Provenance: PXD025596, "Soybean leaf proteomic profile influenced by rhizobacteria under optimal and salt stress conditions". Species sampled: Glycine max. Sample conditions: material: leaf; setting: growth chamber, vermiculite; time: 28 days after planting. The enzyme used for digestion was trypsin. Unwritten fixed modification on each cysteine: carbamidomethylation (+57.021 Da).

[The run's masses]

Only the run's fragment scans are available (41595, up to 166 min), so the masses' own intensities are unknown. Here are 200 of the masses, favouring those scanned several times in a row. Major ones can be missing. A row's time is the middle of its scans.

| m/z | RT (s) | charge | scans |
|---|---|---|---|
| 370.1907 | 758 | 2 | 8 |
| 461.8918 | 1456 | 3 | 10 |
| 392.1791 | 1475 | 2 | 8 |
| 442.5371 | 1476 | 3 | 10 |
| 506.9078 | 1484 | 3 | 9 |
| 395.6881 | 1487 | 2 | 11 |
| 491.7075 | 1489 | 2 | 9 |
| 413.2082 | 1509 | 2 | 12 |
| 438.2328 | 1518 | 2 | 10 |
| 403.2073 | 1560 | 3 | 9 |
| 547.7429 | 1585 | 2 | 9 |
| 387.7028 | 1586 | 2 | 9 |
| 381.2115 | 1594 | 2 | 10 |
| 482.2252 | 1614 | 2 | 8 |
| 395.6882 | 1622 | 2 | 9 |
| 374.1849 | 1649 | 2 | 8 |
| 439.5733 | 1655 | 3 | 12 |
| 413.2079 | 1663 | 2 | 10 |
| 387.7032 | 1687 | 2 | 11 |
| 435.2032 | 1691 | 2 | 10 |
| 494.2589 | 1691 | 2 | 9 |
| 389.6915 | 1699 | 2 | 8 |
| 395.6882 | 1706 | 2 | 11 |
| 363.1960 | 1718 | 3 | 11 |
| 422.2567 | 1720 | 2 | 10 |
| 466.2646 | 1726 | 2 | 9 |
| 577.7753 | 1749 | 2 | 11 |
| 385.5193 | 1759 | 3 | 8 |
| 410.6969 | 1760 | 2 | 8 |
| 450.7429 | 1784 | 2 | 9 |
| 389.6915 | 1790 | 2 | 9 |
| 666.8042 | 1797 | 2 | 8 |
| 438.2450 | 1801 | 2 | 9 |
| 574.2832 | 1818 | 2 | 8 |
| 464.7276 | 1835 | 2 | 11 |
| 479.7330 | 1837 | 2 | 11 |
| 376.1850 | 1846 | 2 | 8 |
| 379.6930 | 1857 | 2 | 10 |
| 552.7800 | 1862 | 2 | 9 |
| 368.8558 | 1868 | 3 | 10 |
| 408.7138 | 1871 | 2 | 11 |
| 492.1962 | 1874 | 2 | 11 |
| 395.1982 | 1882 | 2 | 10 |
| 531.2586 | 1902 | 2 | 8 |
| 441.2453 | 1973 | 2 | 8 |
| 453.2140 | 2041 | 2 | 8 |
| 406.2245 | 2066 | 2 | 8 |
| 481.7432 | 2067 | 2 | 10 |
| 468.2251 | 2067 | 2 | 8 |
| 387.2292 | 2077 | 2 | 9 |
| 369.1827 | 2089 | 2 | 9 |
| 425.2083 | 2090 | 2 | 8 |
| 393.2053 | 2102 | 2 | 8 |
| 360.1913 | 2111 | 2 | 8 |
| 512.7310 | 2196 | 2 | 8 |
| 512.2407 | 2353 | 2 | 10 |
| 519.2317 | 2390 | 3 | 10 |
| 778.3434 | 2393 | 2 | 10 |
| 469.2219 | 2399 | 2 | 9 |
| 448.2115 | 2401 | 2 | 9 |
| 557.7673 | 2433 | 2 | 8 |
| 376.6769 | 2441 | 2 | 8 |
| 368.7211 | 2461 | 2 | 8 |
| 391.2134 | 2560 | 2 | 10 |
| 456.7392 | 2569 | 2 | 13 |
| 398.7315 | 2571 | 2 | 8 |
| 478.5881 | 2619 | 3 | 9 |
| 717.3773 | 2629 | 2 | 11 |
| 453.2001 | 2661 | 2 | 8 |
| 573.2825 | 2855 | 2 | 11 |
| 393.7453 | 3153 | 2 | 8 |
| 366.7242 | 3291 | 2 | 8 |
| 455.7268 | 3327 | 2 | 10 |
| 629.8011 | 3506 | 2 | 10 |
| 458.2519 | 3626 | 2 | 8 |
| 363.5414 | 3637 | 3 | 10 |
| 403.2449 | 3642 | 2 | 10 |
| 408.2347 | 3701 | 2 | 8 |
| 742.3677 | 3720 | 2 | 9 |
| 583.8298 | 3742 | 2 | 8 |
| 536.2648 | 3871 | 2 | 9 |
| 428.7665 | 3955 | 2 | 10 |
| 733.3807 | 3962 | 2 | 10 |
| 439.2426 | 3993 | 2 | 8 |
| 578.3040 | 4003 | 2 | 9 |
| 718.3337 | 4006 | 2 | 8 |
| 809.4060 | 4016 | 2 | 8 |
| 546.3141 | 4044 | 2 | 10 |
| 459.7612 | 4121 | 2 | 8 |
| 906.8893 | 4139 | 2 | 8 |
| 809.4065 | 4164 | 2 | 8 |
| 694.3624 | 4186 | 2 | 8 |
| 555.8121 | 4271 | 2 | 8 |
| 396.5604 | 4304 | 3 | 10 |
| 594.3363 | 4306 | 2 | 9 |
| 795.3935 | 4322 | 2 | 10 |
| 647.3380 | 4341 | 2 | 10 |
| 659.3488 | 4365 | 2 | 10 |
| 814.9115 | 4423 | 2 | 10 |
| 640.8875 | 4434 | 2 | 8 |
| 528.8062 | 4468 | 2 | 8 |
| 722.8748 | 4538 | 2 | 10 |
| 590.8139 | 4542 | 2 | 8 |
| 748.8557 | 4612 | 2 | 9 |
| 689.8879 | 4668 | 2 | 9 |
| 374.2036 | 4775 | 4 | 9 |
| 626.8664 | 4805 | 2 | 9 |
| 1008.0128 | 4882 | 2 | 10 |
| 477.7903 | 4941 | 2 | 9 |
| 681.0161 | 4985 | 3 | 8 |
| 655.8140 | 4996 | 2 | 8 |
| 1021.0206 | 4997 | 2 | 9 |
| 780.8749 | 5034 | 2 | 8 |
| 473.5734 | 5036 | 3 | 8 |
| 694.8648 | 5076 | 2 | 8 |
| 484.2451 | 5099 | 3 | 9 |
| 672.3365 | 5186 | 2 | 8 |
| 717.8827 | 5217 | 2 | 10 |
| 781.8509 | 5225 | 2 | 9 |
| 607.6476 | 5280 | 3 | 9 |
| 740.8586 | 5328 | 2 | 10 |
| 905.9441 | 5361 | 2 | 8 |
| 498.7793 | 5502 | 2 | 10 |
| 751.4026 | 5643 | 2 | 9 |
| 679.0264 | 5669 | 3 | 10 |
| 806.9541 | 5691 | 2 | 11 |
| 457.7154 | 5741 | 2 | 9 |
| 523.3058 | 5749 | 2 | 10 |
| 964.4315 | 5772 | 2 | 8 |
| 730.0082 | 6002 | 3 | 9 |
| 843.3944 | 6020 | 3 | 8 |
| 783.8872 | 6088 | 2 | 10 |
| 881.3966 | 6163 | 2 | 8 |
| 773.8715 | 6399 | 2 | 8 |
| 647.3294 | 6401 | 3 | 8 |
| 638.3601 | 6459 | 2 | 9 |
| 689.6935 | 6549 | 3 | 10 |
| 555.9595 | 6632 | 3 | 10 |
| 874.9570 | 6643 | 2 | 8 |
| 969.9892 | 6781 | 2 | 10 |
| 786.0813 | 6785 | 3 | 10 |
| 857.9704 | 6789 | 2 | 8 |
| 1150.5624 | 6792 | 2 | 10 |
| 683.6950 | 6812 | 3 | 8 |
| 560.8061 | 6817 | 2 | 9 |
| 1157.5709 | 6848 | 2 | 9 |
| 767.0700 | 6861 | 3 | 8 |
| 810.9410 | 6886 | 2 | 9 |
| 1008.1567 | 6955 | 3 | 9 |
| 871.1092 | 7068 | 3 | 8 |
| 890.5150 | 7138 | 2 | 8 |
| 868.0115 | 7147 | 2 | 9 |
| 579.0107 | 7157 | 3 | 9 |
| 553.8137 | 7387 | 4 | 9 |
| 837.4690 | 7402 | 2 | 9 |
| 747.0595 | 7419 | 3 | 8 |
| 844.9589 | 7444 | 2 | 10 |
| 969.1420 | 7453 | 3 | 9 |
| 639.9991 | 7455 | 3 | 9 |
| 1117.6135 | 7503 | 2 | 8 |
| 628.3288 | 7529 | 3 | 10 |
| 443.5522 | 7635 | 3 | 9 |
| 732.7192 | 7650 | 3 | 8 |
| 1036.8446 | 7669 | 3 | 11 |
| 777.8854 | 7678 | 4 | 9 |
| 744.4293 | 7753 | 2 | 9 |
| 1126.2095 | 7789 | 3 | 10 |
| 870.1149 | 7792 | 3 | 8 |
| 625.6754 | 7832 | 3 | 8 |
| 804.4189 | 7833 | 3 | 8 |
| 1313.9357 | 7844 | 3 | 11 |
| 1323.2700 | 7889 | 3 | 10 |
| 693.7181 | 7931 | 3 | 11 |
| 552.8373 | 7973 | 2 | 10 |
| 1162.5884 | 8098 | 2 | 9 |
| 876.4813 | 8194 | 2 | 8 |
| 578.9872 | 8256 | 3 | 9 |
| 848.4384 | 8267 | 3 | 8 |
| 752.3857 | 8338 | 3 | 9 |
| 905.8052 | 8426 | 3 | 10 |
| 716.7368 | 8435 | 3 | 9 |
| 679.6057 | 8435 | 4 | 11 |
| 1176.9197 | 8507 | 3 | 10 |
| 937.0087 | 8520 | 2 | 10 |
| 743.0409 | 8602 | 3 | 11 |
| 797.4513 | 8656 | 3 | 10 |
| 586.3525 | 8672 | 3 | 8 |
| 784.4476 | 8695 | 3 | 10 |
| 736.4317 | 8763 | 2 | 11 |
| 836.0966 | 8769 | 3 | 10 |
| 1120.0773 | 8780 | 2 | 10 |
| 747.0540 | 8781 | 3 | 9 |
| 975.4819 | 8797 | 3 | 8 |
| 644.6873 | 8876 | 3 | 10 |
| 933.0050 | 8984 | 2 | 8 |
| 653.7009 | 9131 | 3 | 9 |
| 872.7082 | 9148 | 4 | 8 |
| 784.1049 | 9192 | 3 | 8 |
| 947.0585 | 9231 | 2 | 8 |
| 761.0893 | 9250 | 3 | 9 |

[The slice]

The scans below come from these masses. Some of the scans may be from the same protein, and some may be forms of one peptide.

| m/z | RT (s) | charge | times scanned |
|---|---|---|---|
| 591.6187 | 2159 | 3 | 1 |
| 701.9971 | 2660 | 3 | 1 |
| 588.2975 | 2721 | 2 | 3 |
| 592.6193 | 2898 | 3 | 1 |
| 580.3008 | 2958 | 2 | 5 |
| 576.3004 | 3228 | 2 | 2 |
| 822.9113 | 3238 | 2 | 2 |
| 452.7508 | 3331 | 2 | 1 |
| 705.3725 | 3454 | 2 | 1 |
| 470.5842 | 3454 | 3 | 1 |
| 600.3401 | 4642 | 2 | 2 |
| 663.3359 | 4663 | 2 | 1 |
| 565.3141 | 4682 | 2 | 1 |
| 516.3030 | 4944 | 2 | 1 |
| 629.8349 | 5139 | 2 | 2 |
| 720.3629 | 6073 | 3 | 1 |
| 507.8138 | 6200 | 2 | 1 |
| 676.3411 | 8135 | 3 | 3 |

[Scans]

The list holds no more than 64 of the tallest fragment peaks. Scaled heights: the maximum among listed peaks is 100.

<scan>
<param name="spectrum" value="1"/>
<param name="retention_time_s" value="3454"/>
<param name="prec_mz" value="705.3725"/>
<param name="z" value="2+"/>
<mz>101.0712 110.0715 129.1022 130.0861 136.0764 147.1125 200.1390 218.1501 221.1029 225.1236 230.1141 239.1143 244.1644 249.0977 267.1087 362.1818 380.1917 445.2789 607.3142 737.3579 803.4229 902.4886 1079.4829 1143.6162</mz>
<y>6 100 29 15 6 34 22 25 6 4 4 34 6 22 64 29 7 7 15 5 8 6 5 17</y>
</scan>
Peak annotations:
- y1, 147.1125
- y2, 218.1501
- y4, 445.2789
- y7, 803.4229
- y8, 902.4886
- y10, 1143.6162
- b2, 267.1087
- b3, 380.1917
- b5, 607.3142
- y1-H2O, 129.1022
- y1-NH3, 130.0861
- y2-H2O, 200.1390
- b2-H2O, 249.0977
- b3-H2O, 362.1818
- a2, 239.1143
- int(TQ), 230.1141
- immonium Q, 101.0712
- immonium H, 110.0715
Match: HELQVTQENLAK [confident, 99%]

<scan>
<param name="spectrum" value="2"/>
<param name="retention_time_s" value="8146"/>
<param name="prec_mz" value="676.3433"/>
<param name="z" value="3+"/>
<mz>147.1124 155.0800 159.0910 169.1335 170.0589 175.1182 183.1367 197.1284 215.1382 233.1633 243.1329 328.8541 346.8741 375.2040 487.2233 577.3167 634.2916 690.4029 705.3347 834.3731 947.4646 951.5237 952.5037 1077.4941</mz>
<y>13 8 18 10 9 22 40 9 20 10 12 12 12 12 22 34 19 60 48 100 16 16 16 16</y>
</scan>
Peak annotations:
- y1, 147.1124
- y5, 577.3167
- y6, 690.4029
- y8, 951.5237
- b4, 487.2233
- b5, 634.2916
- b6, 705.3347
- b7, 834.3731
- b8, 947.4646
- int(LT-H2O), 197.1284
- int(LT), 215.1382
- int(EL), 243.1329
- int(NFL), 375.2040
Match: SRNEFAELENFLTESIK [confident, 99%]

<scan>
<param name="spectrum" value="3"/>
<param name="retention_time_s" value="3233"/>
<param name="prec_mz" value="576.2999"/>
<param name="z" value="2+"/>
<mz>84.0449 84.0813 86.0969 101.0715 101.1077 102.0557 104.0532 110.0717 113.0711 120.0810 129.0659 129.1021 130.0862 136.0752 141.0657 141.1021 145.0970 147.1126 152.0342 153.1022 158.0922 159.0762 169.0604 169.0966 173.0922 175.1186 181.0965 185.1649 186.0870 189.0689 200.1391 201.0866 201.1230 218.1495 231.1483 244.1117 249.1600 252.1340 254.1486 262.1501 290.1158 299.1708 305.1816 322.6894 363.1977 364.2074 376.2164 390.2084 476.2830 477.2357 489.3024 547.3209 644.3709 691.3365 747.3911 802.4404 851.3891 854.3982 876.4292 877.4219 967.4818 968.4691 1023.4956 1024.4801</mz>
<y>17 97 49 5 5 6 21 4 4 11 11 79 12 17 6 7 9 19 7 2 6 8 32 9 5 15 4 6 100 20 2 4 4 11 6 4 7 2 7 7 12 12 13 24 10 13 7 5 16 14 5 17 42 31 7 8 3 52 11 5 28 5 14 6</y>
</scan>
Peak annotations:
- y1, 147.1126
- y2, 218.1495
- y3, 305.1816
- y4, 376.2164
- y5, 489.3024
- y7, 747.3911
- y8, 876.4292
- y9, 1023.4956
- y1-H2O, 129.1021
- y1-NH3, 130.0862
- y2-H2O, 200.1391
- y2-NH3, 201.1230
- a1, 101.1077
- immonium E-H2O, 84.0449
- immonium K-NH3, 84.0813
- immonium L/I, 86.0969
- immonium E, 102.0557
- immonium F, 120.0810
Match: KFEEELASAK [confident, 99%]
Apparently also in the isolation window: GQIYDVSQSR [z=2] - y1 175.1186, b2 186.0870, y2 262.1501, b3 299.1708, y3 390.2084, y6 691.3365, y7 854.3982, y8 967.4818

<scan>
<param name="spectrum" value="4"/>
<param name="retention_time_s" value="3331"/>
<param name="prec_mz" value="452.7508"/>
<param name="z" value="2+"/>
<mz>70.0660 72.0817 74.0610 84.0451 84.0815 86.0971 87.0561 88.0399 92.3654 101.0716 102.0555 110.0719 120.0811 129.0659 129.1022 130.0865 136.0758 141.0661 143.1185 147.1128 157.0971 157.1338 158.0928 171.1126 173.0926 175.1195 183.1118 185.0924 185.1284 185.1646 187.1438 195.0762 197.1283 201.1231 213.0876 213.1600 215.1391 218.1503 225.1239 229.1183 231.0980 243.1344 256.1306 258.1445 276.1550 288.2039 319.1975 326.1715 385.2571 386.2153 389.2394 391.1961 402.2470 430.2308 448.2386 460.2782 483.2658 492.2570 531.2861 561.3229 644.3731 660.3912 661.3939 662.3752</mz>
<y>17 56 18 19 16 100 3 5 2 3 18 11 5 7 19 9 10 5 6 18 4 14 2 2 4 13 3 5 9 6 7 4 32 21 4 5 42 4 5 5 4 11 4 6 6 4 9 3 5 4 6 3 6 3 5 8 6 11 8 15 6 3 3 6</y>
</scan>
Peak annotations:
- y1, 147.1128
- y2, 276.1550
- y3, 389.2394
- y4, 460.2782
- y5, 561.3229
- y6, 662.3752
- b2, 243.1344
- y1-H2O, 129.1022
- y1-NH3, 130.0865
- y2-H2O, 258.1445
- b2-H2O, 225.1239
- b3-H2O, 326.1715
- a1, 102.0555
- a2, 215.1391
- immonium T, 74.0610
- immonium E-H2O, 84.0451
- immonium K-NH3, 84.0815
- immonium L/I, 86.0971
Match: ELTTALEK [probable, 95%]

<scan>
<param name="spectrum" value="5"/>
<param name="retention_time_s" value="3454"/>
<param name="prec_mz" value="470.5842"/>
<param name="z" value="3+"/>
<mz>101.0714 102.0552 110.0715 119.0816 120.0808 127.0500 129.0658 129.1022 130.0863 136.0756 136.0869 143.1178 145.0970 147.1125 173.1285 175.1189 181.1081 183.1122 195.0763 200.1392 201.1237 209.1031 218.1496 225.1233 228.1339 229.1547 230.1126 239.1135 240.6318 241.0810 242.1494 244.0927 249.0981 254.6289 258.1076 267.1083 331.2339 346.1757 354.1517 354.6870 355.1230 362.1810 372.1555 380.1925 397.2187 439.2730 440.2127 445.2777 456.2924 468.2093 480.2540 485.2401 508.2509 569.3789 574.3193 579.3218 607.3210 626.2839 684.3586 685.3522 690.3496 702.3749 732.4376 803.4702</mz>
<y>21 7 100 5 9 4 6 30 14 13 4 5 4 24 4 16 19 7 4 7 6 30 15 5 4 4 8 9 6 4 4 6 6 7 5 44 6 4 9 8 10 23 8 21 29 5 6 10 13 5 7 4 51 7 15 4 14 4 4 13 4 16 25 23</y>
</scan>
The same neutral mass as scan 1, at another charge and at about the same time. Recurring here: that scan's b2, b3, b5, y1, y2 and y4.
Peak annotations:
- y1, 147.1125
- y2, 218.1496
- y3, 331.2339
- y4, 445.2777
- y5, 574.3193
- y6, 702.3749
- b2, 267.1083
- b3, 380.1925
- b4, 508.2509
- b4++, 254.6289
- b5, 607.3210
- b6++, 354.6870
- y1-H2O, 129.1022
- y1-NH3, 130.0863
- y2-H2O, 200.1392
- y2-NH3, 201.1237
- y6-NH3, 685.3522
- b2-H2O, 249.0981
- b3-H2O, 362.1810
- b6-H2O, 690.3496
- b6-NH3++, 346.1757
- a2, 239.1135
- a4, 480.2540
- a5, 579.3218
- int(QV), 228.1339
- int(TQ), 230.1126
- int(LQ), 242.1494
- int(EN), 244.0927
- int(QE), 258.1076
- immonium Q, 101.0714
- immonium E, 102.0552
- immonium H, 110.0715
Match: HELQVTQENLAK [confident, 99%]

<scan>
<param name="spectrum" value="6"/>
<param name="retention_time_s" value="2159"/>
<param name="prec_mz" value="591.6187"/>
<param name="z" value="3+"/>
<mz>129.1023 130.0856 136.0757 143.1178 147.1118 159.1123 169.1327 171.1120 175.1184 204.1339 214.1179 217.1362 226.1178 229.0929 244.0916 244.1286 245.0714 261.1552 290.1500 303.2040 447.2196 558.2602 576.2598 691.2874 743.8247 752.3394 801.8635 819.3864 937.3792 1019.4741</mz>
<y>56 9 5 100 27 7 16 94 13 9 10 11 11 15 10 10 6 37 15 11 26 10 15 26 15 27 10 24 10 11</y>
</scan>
Peak annotations:
- y1, 147.1118
- y2, 261.1552
- y4, 447.2196
- y5, 576.2598
- y6, 691.2874
- y7, 819.3864
- y13++, 752.3394
- y14++, 801.8635
- b2, 171.1120
- y1-H2O, 129.1023
- y1-NH3, 130.0856
- y2-NH3, 244.1286
- y13-NH3++, 743.8247
- a2, 143.1178
- int(VN), 214.1179
- int(NN), 229.0929
- int(NE), 244.0916
Match: VAVNNEQAQKDEGENK [confident, 99%]

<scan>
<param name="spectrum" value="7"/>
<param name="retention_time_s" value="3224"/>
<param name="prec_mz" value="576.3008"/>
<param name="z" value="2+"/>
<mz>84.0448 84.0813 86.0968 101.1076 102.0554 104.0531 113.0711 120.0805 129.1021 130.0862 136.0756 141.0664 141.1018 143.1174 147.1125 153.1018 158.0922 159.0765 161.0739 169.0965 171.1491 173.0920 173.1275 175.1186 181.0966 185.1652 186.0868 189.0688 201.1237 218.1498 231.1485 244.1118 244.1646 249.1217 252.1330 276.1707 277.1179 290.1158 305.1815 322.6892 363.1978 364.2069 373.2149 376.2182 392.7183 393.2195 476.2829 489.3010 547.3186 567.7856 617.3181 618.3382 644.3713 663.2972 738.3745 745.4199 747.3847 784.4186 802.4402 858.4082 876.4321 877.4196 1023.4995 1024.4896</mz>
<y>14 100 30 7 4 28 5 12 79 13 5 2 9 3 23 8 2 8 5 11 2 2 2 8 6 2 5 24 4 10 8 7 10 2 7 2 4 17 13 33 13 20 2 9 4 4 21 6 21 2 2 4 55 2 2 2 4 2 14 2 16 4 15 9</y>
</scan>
The same precursor as scan 3 and at about the same time. The peaks in common include scan 3's y1, y2, y3, y4, y5, y7, y8 and y9.
Peak annotations:
- y1, 147.1125
- y2, 218.1498
- y3, 305.1815
- y4, 376.2182
- y5, 489.3010
- y6, 618.3382
- y7, 747.3847
- y8, 876.4321
- y9, 1023.4995
- b2, 276.1707
- b5, 663.2972
- y1-H2O, 129.1021
- y1-NH3, 130.0862
- y2-NH3, 201.1237
- y8-H2O, 858.4082
- a1, 101.1076
- precursor-NH3++, 567.7856
- immonium E-H2O, 84.0448
- immonium K-NH3, 84.0813
- immonium L/I, 86.0968
- immonium E, 102.0554
- immonium F, 120.0805
Match: KFEEELASAK [confident, 99%]

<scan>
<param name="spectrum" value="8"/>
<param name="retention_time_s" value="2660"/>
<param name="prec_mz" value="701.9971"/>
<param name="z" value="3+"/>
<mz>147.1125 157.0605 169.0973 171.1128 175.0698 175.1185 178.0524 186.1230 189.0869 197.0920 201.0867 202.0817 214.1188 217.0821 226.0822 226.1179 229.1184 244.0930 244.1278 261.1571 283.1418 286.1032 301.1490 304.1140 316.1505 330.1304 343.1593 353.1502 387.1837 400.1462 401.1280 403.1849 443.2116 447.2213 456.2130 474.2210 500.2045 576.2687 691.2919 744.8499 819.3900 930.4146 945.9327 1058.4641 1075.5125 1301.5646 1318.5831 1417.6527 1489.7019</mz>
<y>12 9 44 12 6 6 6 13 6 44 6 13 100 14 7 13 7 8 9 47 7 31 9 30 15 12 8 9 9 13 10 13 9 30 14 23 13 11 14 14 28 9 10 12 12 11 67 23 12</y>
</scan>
Peak annotations:
- y1, 147.1125
- y2, 261.1571
- y4, 447.2213
- y5, 576.2687
- y6, 691.2919
- y7, 819.3900
- y8++, 474.2210
- y9, 1075.5125
- y11, 1318.5831
- y12, 1417.6527
- y13++, 744.8499
- y17++, 945.9327
- b2, 214.1188
- b3, 301.1490
- y2-NH3, 244.1278
- y8-NH3, 930.4146
- y9-NH3, 1058.4641
- y11-NH3, 1301.5646
- b2-NH3, 197.0920
- b3-H2O, 283.1418
- b5-NH3, 500.2045
- a2, 186.1230
- int(SS-H2O), 157.0605
- int(VA), 171.1128
- int(SS), 175.0698
- int(SE-CO), 189.0869
- int(NS), 202.0817
- int(SE), 217.0821
- int(NE-H2O), 226.0822
- int(EV), 229.1184
- int(NE), 244.0930
- int(SSE-H2O), 286.1032
- int(SSE), 304.1140
- int(SEV), 316.1505
- int(VNE), 343.1593
- int(SSEV), 403.1849
Match: VNSSEVAVNEQQKDEGENK [confident, 99%]

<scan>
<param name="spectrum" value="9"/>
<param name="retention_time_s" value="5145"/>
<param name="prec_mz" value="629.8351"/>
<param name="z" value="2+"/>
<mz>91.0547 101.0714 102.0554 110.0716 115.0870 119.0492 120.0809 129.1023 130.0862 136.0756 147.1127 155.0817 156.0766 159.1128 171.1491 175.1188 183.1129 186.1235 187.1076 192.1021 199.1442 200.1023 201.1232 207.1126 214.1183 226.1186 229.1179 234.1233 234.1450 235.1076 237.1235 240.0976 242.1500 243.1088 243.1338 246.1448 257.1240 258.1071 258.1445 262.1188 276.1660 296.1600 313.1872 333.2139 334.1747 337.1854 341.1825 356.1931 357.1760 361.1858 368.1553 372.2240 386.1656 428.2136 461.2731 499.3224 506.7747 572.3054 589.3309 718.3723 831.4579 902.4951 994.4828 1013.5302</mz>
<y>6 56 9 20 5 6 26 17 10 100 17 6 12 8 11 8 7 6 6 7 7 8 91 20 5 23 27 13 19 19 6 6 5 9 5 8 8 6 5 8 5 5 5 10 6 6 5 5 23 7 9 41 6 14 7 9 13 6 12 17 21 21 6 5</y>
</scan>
Peak annotations:
- y1, 147.1127
- y2, 234.1450
- y3, 333.2139
- y4, 461.2731
- y5, 589.3309
- y6, 718.3723
- y7, 831.4579
- y8, 902.4951
- b2, 229.1179
- b3, 357.1760
- b4, 428.2136
- y1-H2O, 129.1023
- y1-NH3, 130.0862
- y5-NH3, 572.3054
- y9-NH3, 1013.5302
- y9-H2O++, 506.7747
- a2, 201.1232
- int(LQA), 313.1872
- int(QQV), 356.1931
- int(EQQ-H2O), 368.1553
- int(EQQ), 386.1656
- immonium Q, 101.0714
- immonium E, 102.0554
Match: DLQALEQQVSK [confident, 99%]

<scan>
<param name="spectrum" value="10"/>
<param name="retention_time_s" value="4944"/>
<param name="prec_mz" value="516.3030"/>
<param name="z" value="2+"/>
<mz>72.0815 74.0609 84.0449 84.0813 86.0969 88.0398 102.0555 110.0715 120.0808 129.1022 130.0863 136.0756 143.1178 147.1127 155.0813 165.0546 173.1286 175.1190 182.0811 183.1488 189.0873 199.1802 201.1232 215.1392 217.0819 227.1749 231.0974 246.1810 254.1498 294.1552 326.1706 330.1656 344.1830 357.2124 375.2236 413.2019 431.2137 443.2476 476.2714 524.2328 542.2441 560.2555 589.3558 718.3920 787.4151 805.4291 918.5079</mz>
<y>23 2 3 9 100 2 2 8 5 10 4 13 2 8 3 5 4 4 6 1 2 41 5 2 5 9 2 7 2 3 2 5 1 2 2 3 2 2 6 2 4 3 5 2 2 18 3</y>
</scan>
Peak annotations:
- y1, 147.1127
- y2, 246.1810
- y3, 375.2236
- y4, 476.2714
- y5, 589.3558
- y6, 718.3920
- y7, 805.4291
- y8, 918.5079
- b2, 227.1749
- b4, 443.2476
- y1-H2O, 129.1022
- y1-NH3, 130.0863
- y3-H2O, 357.2124
- y7-H2O, 787.4151
- a2, 199.1802
- int(LS-CO), 173.1286
- int(SE-CO), 189.0873
- int(LS), 201.1232
- int(LT), 215.1392
- int(SE), 217.0819
- int(TE), 231.0974
- int(ELT-H2O), 326.1706
- int(LSE), 330.1656
- int(ELT), 344.1830
- int(SELT), 431.2137
- immonium V, 72.0815
- immonium T, 74.0609
- immonium E-H2O, 84.0449
- immonium K-NH3, 84.0813
- immonium L/I, 86.0969
- immonium E, 102.0555
Match: LLSELTEVK [confident, 99%]

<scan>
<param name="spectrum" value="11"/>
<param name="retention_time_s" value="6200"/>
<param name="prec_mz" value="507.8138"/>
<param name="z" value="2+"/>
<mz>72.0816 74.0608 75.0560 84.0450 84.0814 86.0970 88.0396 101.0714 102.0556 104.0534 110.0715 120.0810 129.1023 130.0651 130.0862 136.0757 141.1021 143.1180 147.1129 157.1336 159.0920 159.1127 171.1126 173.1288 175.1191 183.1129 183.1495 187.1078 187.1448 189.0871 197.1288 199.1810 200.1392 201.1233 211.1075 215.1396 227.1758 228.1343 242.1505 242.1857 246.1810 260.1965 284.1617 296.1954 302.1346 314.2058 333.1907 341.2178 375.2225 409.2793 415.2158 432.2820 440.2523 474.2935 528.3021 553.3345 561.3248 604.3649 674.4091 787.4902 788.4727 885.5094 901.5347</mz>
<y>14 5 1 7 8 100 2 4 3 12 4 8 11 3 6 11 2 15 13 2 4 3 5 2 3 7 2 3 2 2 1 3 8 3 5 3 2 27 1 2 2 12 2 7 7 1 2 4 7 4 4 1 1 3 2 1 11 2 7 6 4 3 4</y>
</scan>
Peak annotations:
- y1, 147.1129
- y2, 260.1965
- y3, 375.2225
- y4, 474.2935
- y5, 561.3248
- y6, 674.4091
- y7, 787.4902
- y8, 901.5347
- b2, 228.1343
- b3, 341.2178
- y1-H2O, 129.1023
- y1-NH3, 130.0862
- y2-H2O, 242.1857
- b2-NH3, 211.1075
- a2, 200.1392
- int(SV-CO), 159.1127
- int(LS-CO), 173.1288
- int(LS-H2O), 183.1129
- int(SV), 187.1078
- int(LL-CO), 199.1810
- int(LS), 201.1233
- int(LL), 227.1758
- int(LLS-H2O), 296.1954
- int(SVD), 302.1346
- int(LLS), 314.2058
- int(LSVD), 415.2158
- immonium V, 72.0816
- immonium K-NH3, 84.0814
- immonium L/I, 86.0970
- immonium D, 88.0396
Match: INLLSVDLK [confident, 99%]

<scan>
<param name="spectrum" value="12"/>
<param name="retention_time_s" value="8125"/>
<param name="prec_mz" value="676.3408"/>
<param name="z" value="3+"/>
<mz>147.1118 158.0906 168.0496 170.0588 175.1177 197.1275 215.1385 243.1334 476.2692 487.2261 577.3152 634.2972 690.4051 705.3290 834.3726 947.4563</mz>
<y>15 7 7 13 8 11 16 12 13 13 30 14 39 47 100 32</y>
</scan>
The same precursor as scan 2 and at about the same time. The peaks in common include scan 2's b4, b5, b6, b7, b8, y1, y5 and y6.
Peak annotations:
- y1, 147.1118
- y4, 476.2692
- y5, 577.3152
- y6, 690.4051
- b4, 487.2261
- b5, 634.2972
- b6, 705.3290
- b7, 834.3726
- b8, 947.4563
- int(LT-H2O), 197.1275
- int(LT), 215.1385
- int(EL), 243.1334
Match: SRNEFAELENFLTESIK [confident, 99%]

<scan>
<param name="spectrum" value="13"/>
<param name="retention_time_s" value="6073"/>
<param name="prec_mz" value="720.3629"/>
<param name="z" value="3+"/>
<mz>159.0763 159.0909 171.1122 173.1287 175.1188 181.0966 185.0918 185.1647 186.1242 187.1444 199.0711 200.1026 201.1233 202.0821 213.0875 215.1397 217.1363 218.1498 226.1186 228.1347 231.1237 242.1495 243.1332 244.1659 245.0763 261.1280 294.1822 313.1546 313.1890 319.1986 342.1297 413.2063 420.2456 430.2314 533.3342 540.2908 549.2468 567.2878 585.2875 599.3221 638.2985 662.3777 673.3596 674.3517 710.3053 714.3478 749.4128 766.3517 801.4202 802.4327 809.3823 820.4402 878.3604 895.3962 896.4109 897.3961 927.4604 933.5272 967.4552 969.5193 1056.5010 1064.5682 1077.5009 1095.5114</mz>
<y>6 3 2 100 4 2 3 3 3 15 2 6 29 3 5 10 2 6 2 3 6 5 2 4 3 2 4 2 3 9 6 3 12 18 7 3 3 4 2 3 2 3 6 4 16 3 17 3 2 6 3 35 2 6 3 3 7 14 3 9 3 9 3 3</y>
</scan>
Peak annotations:
- y2, 218.1498
- y3, 319.1986
- y4, 420.2456
- y5, 533.3342
- y6, 662.3777
- y7, 749.4128
- y8, 820.4402
- y9, 933.5272
- y10, 1064.5682
- b2, 201.1233
- b8, 896.4109
- b9, 967.4552
- b10, 1095.5114
- y8-H2O, 802.4327
- b10-H2O, 1077.5009
- a2, 173.1287
- precursor-H2O+++, 714.3478
- int(AS), 159.0763
- int(GK), 186.1242
- int(LT-CO), 187.1444
- int(AQ), 200.1026
- int(LT), 215.1397
- int(LE), 243.1332
- int(ED), 245.0763
Match: SLEDGKHEAQMLASELTTAK [confident, 99%]

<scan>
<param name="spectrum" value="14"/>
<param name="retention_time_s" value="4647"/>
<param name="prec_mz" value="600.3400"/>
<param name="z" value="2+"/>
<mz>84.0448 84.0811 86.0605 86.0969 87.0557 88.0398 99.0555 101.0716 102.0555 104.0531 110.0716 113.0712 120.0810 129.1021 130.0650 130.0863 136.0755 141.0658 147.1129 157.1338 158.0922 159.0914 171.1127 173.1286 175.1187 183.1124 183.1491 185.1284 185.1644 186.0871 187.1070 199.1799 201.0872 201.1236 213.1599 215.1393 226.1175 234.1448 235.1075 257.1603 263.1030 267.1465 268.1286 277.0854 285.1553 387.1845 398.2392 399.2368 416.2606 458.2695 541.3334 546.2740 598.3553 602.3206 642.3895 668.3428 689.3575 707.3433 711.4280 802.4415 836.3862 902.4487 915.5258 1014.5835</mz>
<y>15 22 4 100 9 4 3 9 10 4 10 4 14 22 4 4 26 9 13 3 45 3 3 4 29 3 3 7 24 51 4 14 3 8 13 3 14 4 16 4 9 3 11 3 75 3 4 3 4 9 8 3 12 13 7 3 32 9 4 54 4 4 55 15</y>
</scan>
Peak annotations:
- y1, 175.1187
- y3, 416.2606
- y5, 602.3206
- y6, 689.3575
- y7, 802.4415
- y8, 915.5258
- y8++, 458.2695
- y9, 1014.5835
- b2, 186.0871
- b3, 285.1553
- b4, 398.2392
- b6, 598.3553
- y3-NH3, 399.2368
- b3-H2O, 267.1465
- b3-NH3, 268.1286
- a1, 87.0557
- a2, 158.0922
- a3, 257.1603
- int(AV), 171.1127
- int(LS-CO), 173.1286
- int(LS-H2O), 183.1124
- int(VI-CO), 185.1644
- int(LS), 201.1236
- int(VI), 213.1599
- int(LSGE), 387.1845
- immonium E-H2O, 84.0448
- immonium L/I, 86.0969
- immonium Q, 101.0716
- immonium E, 102.0555
Match: NAVILSGELQR [confident, 99%]

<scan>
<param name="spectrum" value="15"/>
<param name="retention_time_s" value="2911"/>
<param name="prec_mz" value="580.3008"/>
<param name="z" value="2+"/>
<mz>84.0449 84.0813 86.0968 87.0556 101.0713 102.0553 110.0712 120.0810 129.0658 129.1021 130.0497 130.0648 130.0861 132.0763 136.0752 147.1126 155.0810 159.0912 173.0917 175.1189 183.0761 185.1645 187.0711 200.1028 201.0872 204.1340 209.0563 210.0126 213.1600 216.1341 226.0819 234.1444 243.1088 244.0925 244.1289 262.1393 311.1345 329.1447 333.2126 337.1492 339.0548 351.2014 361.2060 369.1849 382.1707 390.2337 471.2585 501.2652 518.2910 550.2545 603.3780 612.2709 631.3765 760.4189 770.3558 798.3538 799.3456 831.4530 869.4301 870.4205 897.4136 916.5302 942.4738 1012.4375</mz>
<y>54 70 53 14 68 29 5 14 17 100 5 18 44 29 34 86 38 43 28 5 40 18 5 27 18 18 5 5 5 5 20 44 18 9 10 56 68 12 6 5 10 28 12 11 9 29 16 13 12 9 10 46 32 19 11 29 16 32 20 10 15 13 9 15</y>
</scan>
Peak annotations:
- y1, 147.1126
- y2, 234.1444
- y3, 333.2126
- y4, 390.2337
- y5, 518.2910
- y6, 631.3765
- y7, 760.4189
- y8, 831.4530
- b2, 201.0872
- b3, 329.1447
- y1-H2O, 129.1021
- y1-NH3, 130.0861
- y2-H2O, 216.1341
- y5-NH3, 501.2652
- y9-H2O++, 471.2585
- b2-H2O, 183.0761
- b3-H2O, 311.1345
- b4-H2O, 382.1707
- a1, 102.0553
- a2, 173.0917
- int(GVS), 244.1289
- immonium E-H2O, 84.0449
- immonium K-NH3, 84.0813
- immonium L/I, 86.0968
- immonium Q, 101.0713
Match: EAQAELQGVSK [confident, 99%]

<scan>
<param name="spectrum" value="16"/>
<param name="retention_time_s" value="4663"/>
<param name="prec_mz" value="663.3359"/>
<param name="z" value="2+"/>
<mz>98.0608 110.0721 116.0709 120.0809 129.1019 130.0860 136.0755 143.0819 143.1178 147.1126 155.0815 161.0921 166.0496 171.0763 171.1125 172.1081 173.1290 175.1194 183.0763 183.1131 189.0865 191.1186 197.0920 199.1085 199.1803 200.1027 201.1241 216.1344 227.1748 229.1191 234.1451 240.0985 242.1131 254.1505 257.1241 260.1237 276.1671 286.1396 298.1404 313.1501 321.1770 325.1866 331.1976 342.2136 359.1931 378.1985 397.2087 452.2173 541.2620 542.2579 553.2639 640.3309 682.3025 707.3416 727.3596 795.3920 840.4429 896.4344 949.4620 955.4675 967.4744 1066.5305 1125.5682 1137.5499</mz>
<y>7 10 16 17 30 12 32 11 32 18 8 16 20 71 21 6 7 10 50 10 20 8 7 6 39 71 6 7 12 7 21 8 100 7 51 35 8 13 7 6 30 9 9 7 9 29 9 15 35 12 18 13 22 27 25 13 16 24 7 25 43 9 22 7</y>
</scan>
Peak annotations:
- y1, 147.1126
- y2, 234.1451
- y3, 321.1770
- y4, 452.2173
- y5, 553.2639
- y6, 682.3025
- y7, 795.3920
- y8, 896.4344
- y9, 967.4744
- y10, 1066.5305
- b2, 189.0865
- b3, 260.1237
- b4, 359.1931
- y1-H2O, 129.1019
- y1-NH3, 130.0860
- y2-H2O, 216.1344
- y9-H2O, 949.4620
- b2-H2O, 171.0763
- b3-H2O, 242.1131
- a2, 161.0921
- a4, 331.1976
Match: STAVATIETMSSK [confident, 99%]
Apparently also in the isolation window: AQGIDISVYGSSK [z=2] - b2 200.1027, b3 257.1241, y4 378.1985, y5 541.2620, y6 640.3309, y7 727.3596, y8 840.4429, y9 955.4675

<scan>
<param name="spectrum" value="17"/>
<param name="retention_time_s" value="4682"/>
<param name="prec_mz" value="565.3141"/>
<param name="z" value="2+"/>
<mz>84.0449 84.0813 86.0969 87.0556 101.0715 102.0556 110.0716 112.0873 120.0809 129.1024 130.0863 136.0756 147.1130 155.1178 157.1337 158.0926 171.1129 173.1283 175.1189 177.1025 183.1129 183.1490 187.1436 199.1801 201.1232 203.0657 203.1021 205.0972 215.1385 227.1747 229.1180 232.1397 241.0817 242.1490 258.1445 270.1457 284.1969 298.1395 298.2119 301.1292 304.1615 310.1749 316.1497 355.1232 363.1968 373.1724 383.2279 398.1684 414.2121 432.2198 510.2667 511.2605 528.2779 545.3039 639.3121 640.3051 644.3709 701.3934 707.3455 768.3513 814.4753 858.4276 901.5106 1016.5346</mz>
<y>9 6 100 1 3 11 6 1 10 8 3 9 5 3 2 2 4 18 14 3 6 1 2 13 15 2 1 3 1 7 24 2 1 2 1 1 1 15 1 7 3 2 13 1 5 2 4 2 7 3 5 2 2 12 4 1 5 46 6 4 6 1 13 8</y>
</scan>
Peak annotations:
- y1, 175.1189
- y2, 304.1615
- y3, 432.2198
- y4, 545.3039
- y5, 644.3709
- y6, 701.3934
- y7, 814.4753
- y8, 901.5106
- y9, 1016.5346
- b2, 229.1180
- b3, 316.1497
- y1-NH3, 158.0926
- y3-H2O, 414.2121
- y4-NH3, 528.2779
- b3-H2O, 298.1395
- a2, 201.1232
- int(IG), 171.1129
- int(DS), 203.0657
- int(LQ), 242.1490
- int(SIG), 258.1445
- int(DSIG), 373.1724
- immonium E-H2O, 84.0449
- immonium L/I, 86.0969
- immonium Q, 101.0715
- immonium E, 102.0556
- immonium R-NH3, 112.0873
Match: IDSIGVLQER [confident, 99%]
Apparently also in the isolation window: YHLPGETEEEFSTR [z=3] - b2 301.1292, y3 363.1968, y4 510.2667, y5 639.3121, y6 768.3513

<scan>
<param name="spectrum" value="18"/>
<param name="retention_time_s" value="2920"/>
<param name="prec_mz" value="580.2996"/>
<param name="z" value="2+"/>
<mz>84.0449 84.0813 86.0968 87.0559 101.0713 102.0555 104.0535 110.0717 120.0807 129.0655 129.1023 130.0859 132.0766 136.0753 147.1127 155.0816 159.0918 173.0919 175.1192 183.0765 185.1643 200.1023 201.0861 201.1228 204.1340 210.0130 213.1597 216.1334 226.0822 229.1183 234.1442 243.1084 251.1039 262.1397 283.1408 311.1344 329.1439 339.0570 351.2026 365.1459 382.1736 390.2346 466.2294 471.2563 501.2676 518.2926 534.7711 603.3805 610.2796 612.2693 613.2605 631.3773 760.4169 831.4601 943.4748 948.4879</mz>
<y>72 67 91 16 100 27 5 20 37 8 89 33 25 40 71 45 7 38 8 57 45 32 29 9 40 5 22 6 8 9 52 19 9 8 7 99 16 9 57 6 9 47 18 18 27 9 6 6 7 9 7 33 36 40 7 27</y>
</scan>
Same precursor as scan 15 and at about the same time. Recurring here: that scan's b3, y1, y2, y4, y5, y6, y7 and y8.
Peak annotations:
- y1, 147.1127
- y2, 234.1442
- y4, 390.2346
- y5, 518.2926
- y6, 631.3773
- y7, 760.4169
- y8, 831.4601
- b2, 201.0861
- b3, 329.1439
- y1-H2O, 129.1023
- y1-NH3, 130.0859
- y2-H2O, 216.1334
- y5-NH3, 501.2676
- y9-H2O++, 471.2563
- b2-H2O, 183.0765
- b3-H2O, 311.1344
- b4-H2O, 382.1736
- a1, 102.0555
- a2, 173.0919
- int(AQ), 200.1023
- immonium E-H2O, 84.0449
- immonium K-NH3, 84.0813
- immonium L/I, 86.0968
- immonium Q, 101.0713
Match: EAQAELQGVSK [confident, 99%]

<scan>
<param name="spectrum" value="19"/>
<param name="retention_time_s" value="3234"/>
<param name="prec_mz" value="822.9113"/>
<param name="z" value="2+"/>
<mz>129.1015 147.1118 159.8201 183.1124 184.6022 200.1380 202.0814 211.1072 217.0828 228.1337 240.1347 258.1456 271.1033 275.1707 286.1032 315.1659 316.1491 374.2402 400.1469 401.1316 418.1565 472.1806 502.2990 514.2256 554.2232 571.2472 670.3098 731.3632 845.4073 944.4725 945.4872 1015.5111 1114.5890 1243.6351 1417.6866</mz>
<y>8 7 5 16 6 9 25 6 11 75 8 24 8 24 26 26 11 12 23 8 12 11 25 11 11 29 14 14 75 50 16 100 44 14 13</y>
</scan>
Peak annotations:
- y1, 147.1118
- y2, 275.1707
- y3, 374.2402
- y4, 502.2990
- y6, 731.3632
- y7, 845.4073
- y8, 944.4725
- y9, 1015.5111
- y10, 1114.5890
- y11, 1243.6351
- y13, 1417.6866
- b2, 228.1337
- b3, 315.1659
- y1-H2O, 129.1015
- y2-NH3, 258.1456
- b2-NH3, 211.1072
- a2, 200.1380
- int(NS), 202.0814
- int(SE), 217.0828
- int(SEV), 316.1491
- int(NSSE), 418.1565
- int(NNDQ), 472.1806
Match: INSSEVAVNNDQVQK [confident, 99%]

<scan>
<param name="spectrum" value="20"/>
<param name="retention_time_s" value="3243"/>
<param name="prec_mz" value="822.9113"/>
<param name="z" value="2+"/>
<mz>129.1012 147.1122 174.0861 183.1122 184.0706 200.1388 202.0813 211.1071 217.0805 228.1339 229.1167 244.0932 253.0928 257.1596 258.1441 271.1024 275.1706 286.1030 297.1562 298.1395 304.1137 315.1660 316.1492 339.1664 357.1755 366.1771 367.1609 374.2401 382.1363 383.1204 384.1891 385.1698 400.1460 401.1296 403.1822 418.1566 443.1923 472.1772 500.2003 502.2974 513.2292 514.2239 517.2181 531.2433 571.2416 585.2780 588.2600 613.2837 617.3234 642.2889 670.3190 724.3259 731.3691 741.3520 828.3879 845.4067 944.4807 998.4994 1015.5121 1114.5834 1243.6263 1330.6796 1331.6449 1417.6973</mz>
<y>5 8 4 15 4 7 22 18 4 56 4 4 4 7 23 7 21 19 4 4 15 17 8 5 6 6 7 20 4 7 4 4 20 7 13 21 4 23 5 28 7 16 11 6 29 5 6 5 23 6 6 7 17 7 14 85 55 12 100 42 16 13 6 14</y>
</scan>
The same precursor as scan 19 and at about the same time. The peaks in common include scan 19's y4, y6, y7, y8, y9, y10, y11 and y13.
Peak annotations:
- y1, 147.1122
- y2, 275.1706
- y3, 374.2401
- y4, 502.2974
- y5, 617.3234
- y6, 731.3691
- y7, 845.4067
- y8, 944.4807
- y9, 1015.5121
- y10, 1114.5834
- y11, 1243.6263
- y13, 1417.6973
- b2, 228.1339
- b3, 315.1660
- b5, 531.2433
- y1-H2O, 129.1012
- y2-H2O, 257.1596
- y2-NH3, 258.1441
- y7-NH3, 828.3879
- y9-NH3, 998.4994
- b2-NH3, 211.1071
- b3-H2O, 297.1562
- b3-NH3, 298.1395
- b4-H2O, 384.1891
- b4-NH3, 385.1698
- b5-H2O, 513.2292
- b6-NH3, 613.2837
- a2, 200.1388
- int(NS-CO), 174.0861
- int(NS-H2O), 184.0706
- int(NS), 202.0813
- int(SE), 217.0805
- int(EV), 229.1167
- int(DQ), 244.0932
- int(SSE-H2O), 286.1030
- int(SSE), 304.1137
- int(SEV), 316.1492
- int(SSEV), 403.1822
- int(NSSE), 418.1566
- int(NNDQ), 472.1772
Match: INSSEVAVNNDQVQK [confident, 99%]

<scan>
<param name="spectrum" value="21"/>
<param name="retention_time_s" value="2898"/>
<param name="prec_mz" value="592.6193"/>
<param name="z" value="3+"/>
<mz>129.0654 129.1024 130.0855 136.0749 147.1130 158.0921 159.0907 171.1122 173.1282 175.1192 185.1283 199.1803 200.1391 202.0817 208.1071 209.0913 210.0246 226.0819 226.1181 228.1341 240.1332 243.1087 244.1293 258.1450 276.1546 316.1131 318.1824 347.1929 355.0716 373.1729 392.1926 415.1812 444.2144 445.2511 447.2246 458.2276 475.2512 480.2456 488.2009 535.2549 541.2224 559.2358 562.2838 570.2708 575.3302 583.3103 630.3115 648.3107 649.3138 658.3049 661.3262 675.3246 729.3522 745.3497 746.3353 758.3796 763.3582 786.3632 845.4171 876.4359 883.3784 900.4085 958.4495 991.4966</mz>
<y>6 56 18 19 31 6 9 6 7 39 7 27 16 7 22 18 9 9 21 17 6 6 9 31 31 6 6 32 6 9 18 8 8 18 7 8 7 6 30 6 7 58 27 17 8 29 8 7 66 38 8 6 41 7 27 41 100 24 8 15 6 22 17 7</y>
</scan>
Peak annotations:
- y1, 147.1130
- y2, 276.1546
- y3, 347.1929
- y4, 475.2512
- y5, 562.2838
- y6, 649.3138
- y7, 763.3582
- y8, 876.4359
- b2, 244.1293
- b3, 373.1729
- b4, 488.2009
- b5, 559.2358
- b6, 658.3049
- b7, 786.3632
- b8, 900.4085
- y1-H2O, 129.1024
- y1-NH3, 130.0855
- y2-H2O, 258.1450
- y4-NH3, 458.2276
- y7-H2O, 745.3497
- y7-NH3, 746.3353
- b2-H2O, 226.1181
- b5-H2O, 541.2224
- b8-NH3, 883.3784
- a6, 630.3115
- int(AV), 171.1122
- int(VQ-CO), 200.1391
- int(NS), 202.0817
- int(VQ), 228.1341
- int(QN), 243.1087
- int(EDA), 316.1131
- int(EDAV), 415.1812
Match: DKEDAVQNLNSSQAEK [confident, 99%]

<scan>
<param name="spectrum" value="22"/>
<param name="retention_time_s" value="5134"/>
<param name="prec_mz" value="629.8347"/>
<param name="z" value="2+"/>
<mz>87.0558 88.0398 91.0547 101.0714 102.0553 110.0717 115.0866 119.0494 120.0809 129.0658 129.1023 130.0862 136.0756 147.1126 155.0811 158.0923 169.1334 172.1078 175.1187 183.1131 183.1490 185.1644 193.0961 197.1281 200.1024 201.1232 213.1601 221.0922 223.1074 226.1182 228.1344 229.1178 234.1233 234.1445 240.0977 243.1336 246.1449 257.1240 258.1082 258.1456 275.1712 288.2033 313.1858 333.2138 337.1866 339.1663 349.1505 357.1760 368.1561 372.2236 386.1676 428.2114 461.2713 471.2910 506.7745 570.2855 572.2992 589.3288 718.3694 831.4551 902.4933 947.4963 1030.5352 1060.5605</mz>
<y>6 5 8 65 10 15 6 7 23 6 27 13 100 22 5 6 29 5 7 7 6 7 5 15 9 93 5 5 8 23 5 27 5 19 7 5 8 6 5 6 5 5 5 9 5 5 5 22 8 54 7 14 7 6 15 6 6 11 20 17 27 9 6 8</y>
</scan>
Same precursor as scan 9 and at about the same time. Recurring here: that scan's y1, y2, y3, y4, y5, y6, y7 and y8.
Peak annotations:
- y1, 147.1126
- y2, 234.1445
- y3, 333.2138
- y4, 461.2713
- y5, 589.3288
- y6, 718.3694
- y7, 831.4551
- y8, 902.4933
- b2, 229.1178
- b3, 357.1760
- b4, 428.2114
- y1-H2O, 129.1023
- y1-NH3, 130.0862
- y5-NH3, 572.2992
- y9-H2O++, 506.7745
- b3-H2O, 339.1663
- a1, 88.0398
- a2, 201.1232
- int(LQA), 313.1858
- int(EQQ-H2O), 368.1561
- int(EQQ), 386.1676
- immonium Q, 101.0714
- immonium E, 102.0553
Match: DLQALEQQVSK [confident, 99%]

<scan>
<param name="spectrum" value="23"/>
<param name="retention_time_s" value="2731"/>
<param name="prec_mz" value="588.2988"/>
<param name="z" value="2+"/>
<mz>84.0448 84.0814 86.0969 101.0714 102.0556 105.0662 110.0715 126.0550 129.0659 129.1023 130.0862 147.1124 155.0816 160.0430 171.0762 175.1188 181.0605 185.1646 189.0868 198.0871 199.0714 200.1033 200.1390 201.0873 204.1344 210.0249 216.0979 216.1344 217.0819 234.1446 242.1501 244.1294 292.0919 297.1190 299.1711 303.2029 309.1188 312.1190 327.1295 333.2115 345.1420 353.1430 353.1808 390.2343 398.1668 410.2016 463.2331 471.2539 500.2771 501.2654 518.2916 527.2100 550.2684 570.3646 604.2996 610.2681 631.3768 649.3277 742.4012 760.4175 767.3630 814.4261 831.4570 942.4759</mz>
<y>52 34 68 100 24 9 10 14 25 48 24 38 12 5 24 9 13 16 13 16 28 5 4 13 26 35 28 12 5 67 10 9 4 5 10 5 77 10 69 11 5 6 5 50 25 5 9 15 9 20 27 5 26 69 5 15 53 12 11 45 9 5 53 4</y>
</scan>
Peak annotations:
- y1, 147.1124
- y2, 234.1446
- y3, 333.2115
- y4, 390.2343
- y5, 518.2916
- y6, 631.3768
- y7, 760.4175
- y8, 831.4570
- b2, 217.0819
- b3, 345.1420
- y1-H2O, 129.1023
- y1-NH3, 130.0862
- y2-H2O, 216.1344
- y5-H2O, 500.2771
- y5-NH3, 501.2654
- y7-H2O, 742.4012
- y8-NH3, 814.4261
- y9-H2O++, 471.2539
- b2-H2O, 199.0714
- b3-H2O, 327.1295
- b4-H2O, 398.1668
- b5-H2O, 527.2100
- a1, 102.0556
- a2, 189.0868
- int(SQ-H2O), 198.0871
- int(QA), 200.1033
- int(AE), 201.0873
- int(SQ), 216.0979
- int(LQ), 242.1501
- int(GVS), 244.1294
- int(LQG), 299.1711
- immonium E-H2O, 84.0448
- immonium K-NH3, 84.0814
- immonium L/I, 86.0969
- immonium Q, 101.0714
Match: ESQAELQGVSK [confident, 99%]

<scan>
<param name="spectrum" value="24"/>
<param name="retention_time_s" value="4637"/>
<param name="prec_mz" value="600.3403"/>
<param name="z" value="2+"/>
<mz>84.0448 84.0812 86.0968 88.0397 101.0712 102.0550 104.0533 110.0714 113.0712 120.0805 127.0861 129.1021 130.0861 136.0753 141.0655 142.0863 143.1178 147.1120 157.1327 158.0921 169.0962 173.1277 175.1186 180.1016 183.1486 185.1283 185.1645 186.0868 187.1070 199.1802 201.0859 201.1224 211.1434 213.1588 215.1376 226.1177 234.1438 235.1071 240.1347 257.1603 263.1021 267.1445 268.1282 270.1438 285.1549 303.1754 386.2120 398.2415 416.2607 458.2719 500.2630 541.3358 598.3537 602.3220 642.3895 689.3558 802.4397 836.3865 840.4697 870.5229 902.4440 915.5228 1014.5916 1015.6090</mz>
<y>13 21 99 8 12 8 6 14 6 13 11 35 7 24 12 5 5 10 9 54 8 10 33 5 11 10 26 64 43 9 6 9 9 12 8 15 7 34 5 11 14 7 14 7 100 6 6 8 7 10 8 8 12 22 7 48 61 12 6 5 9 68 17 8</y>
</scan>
The same precursor as scan 14 and at about the same time. Shared peaks include that scan's b6, y1, y3, y5, y6, y7, y8 and y9.
Peak annotations:
- y1, 175.1186
- y2, 303.1754
- y3, 416.2607
- y5, 602.3220
- y6, 689.3558
- y7, 802.4397
- y8, 915.5228
- y9, 1014.5916
- b2, 186.0868
- b3, 285.1549
- b4, 398.2415
- b6, 598.3537
- b3-H2O, 267.1445
- b3-NH3, 268.1282
- a2, 158.0921
- a3, 257.1603
- int(LS-CO), 173.1277
- int(VI-CO), 185.1645
- int(LS), 201.1224
- int(VI), 213.1588
- immonium E-H2O, 84.0448
- immonium L/I, 86.0968
- immonium Q, 101.0712
- immonium E, 102.0550
Match: NAVILSGELQR [confident, 99%]

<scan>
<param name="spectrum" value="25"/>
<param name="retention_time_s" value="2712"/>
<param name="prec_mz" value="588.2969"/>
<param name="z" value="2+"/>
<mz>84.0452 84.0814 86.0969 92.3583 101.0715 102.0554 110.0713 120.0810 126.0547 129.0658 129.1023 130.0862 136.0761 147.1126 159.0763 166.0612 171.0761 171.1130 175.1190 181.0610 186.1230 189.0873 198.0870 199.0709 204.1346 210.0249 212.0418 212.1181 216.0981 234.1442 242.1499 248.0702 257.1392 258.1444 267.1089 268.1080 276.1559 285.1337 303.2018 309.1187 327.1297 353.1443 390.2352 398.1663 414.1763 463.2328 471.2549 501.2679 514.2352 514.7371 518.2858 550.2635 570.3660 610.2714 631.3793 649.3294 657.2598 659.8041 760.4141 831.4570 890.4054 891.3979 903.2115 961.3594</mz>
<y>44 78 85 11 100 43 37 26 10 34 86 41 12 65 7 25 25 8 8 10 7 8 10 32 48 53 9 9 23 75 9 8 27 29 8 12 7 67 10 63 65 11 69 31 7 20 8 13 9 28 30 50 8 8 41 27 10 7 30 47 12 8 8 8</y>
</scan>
The same precursor as scan 23 and at about the same time. The peaks in common include that scan's y1, y2, y4, y5, y6, y7 and y8.
Peak annotations:
- y1, 147.1126
- y2, 234.1442
- y4, 390.2352
- y5, 518.2858
- y6, 631.3793
- y7, 760.4141
- y8, 831.4570
- y1-H2O, 129.1023
- y1-NH3, 130.0862
- y5-NH3, 501.2679
- y9-H2O++, 471.2549
- b2-H2O, 199.0709
- b3-H2O, 327.1297
- b4-H2O, 398.1663
- a1, 102.0554
- a2, 189.0873
- immonium E-H2O, 84.0452
- immonium K-NH3, 84.0814
- immonium L/I, 86.0969
- immonium Q, 101.0715
Match: ESQAELQGVSK [confident, 99%]

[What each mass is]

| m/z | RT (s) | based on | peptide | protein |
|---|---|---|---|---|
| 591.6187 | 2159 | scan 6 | VAVNNEQAQKDEGENK | a variant or close relative of MAR-binding filament-like protein 1-1 (I1LRE3) |
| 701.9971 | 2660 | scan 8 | VNSSEVAVNEQQKDEGENK | MAR-binding filament-like protein 1-1 (I1LRE3) |
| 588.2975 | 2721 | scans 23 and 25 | ESQAELQGVSK | MAR-binding filament-like protein 1-1 (I1LRE3) |
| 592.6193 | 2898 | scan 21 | DKEDAVQNLNSSQAEK | a variant or close relative of MAR-binding filament-like protein 1-1 (I1LRE3) |
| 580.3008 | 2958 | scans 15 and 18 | EAQAELQGVSK | a variant or close relative of MAR-binding filament-like protein 1-1 (I1LRE3) |
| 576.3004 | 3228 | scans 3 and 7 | KFEEELASAK | MAR-binding filament-like protein 1-1 (I1LRE3) |
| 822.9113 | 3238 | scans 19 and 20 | INSSEVAVNNDQVQK | MAR-binding filament-like protein 1-1 (I1LRE3) |
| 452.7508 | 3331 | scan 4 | ELTTALEK | MAR-binding filament-like protein 1-1 (I1LRE3) |
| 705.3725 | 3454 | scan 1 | HELQVTQENLAK | MAR-binding filament-like protein 1-1 (I1LRE3) |
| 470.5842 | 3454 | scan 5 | HELQVTQENLAK | MAR-binding filament-like protein 1-1 (I1LRE3) |
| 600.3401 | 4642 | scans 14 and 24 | NAVILSGELQR | MAR-binding filament-like protein 1-1 (I1LRE3) |
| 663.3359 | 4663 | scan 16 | STAVATIETMSSK | MAR-binding filament-like protein 1-1 (I1LRE3) |
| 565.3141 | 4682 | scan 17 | IDSIGVLQER | MAR-binding filament-like protein 1-1 (I1LRE3) |
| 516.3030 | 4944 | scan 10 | LLSELTEVK | MAR-binding filament-like protein 1-1 (I1LRE3) |
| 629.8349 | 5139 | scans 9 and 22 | DLQALEQQVSK | MAR-binding filament-like protein 1-1 (I1LRE3) |
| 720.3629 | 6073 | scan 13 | SLEDGKHEAQMLASELTTAK | MAR-binding filament-like protein 1-1 (I1LRE3) |
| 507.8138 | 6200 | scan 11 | INLLSVDLK | MAR-binding filament-like protein 1-1 (I1LRE3) |
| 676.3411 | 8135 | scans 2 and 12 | SRNEFAELENFLTESIK | MAR-binding filament-like protein 1-1 (I1LRE3) |

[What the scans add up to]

- Scans 1, 2, 3, 4, 5, 6, 7, 8, 9, 10, 11, 12, 13, 14, 15, 16, 17, 18, 19, 20, 21, 22, 23, 24 and 25: 17 peptides of MAR-binding filament-like protein 1-1 (LOC100812554, I1LRE3) or of its close relatives.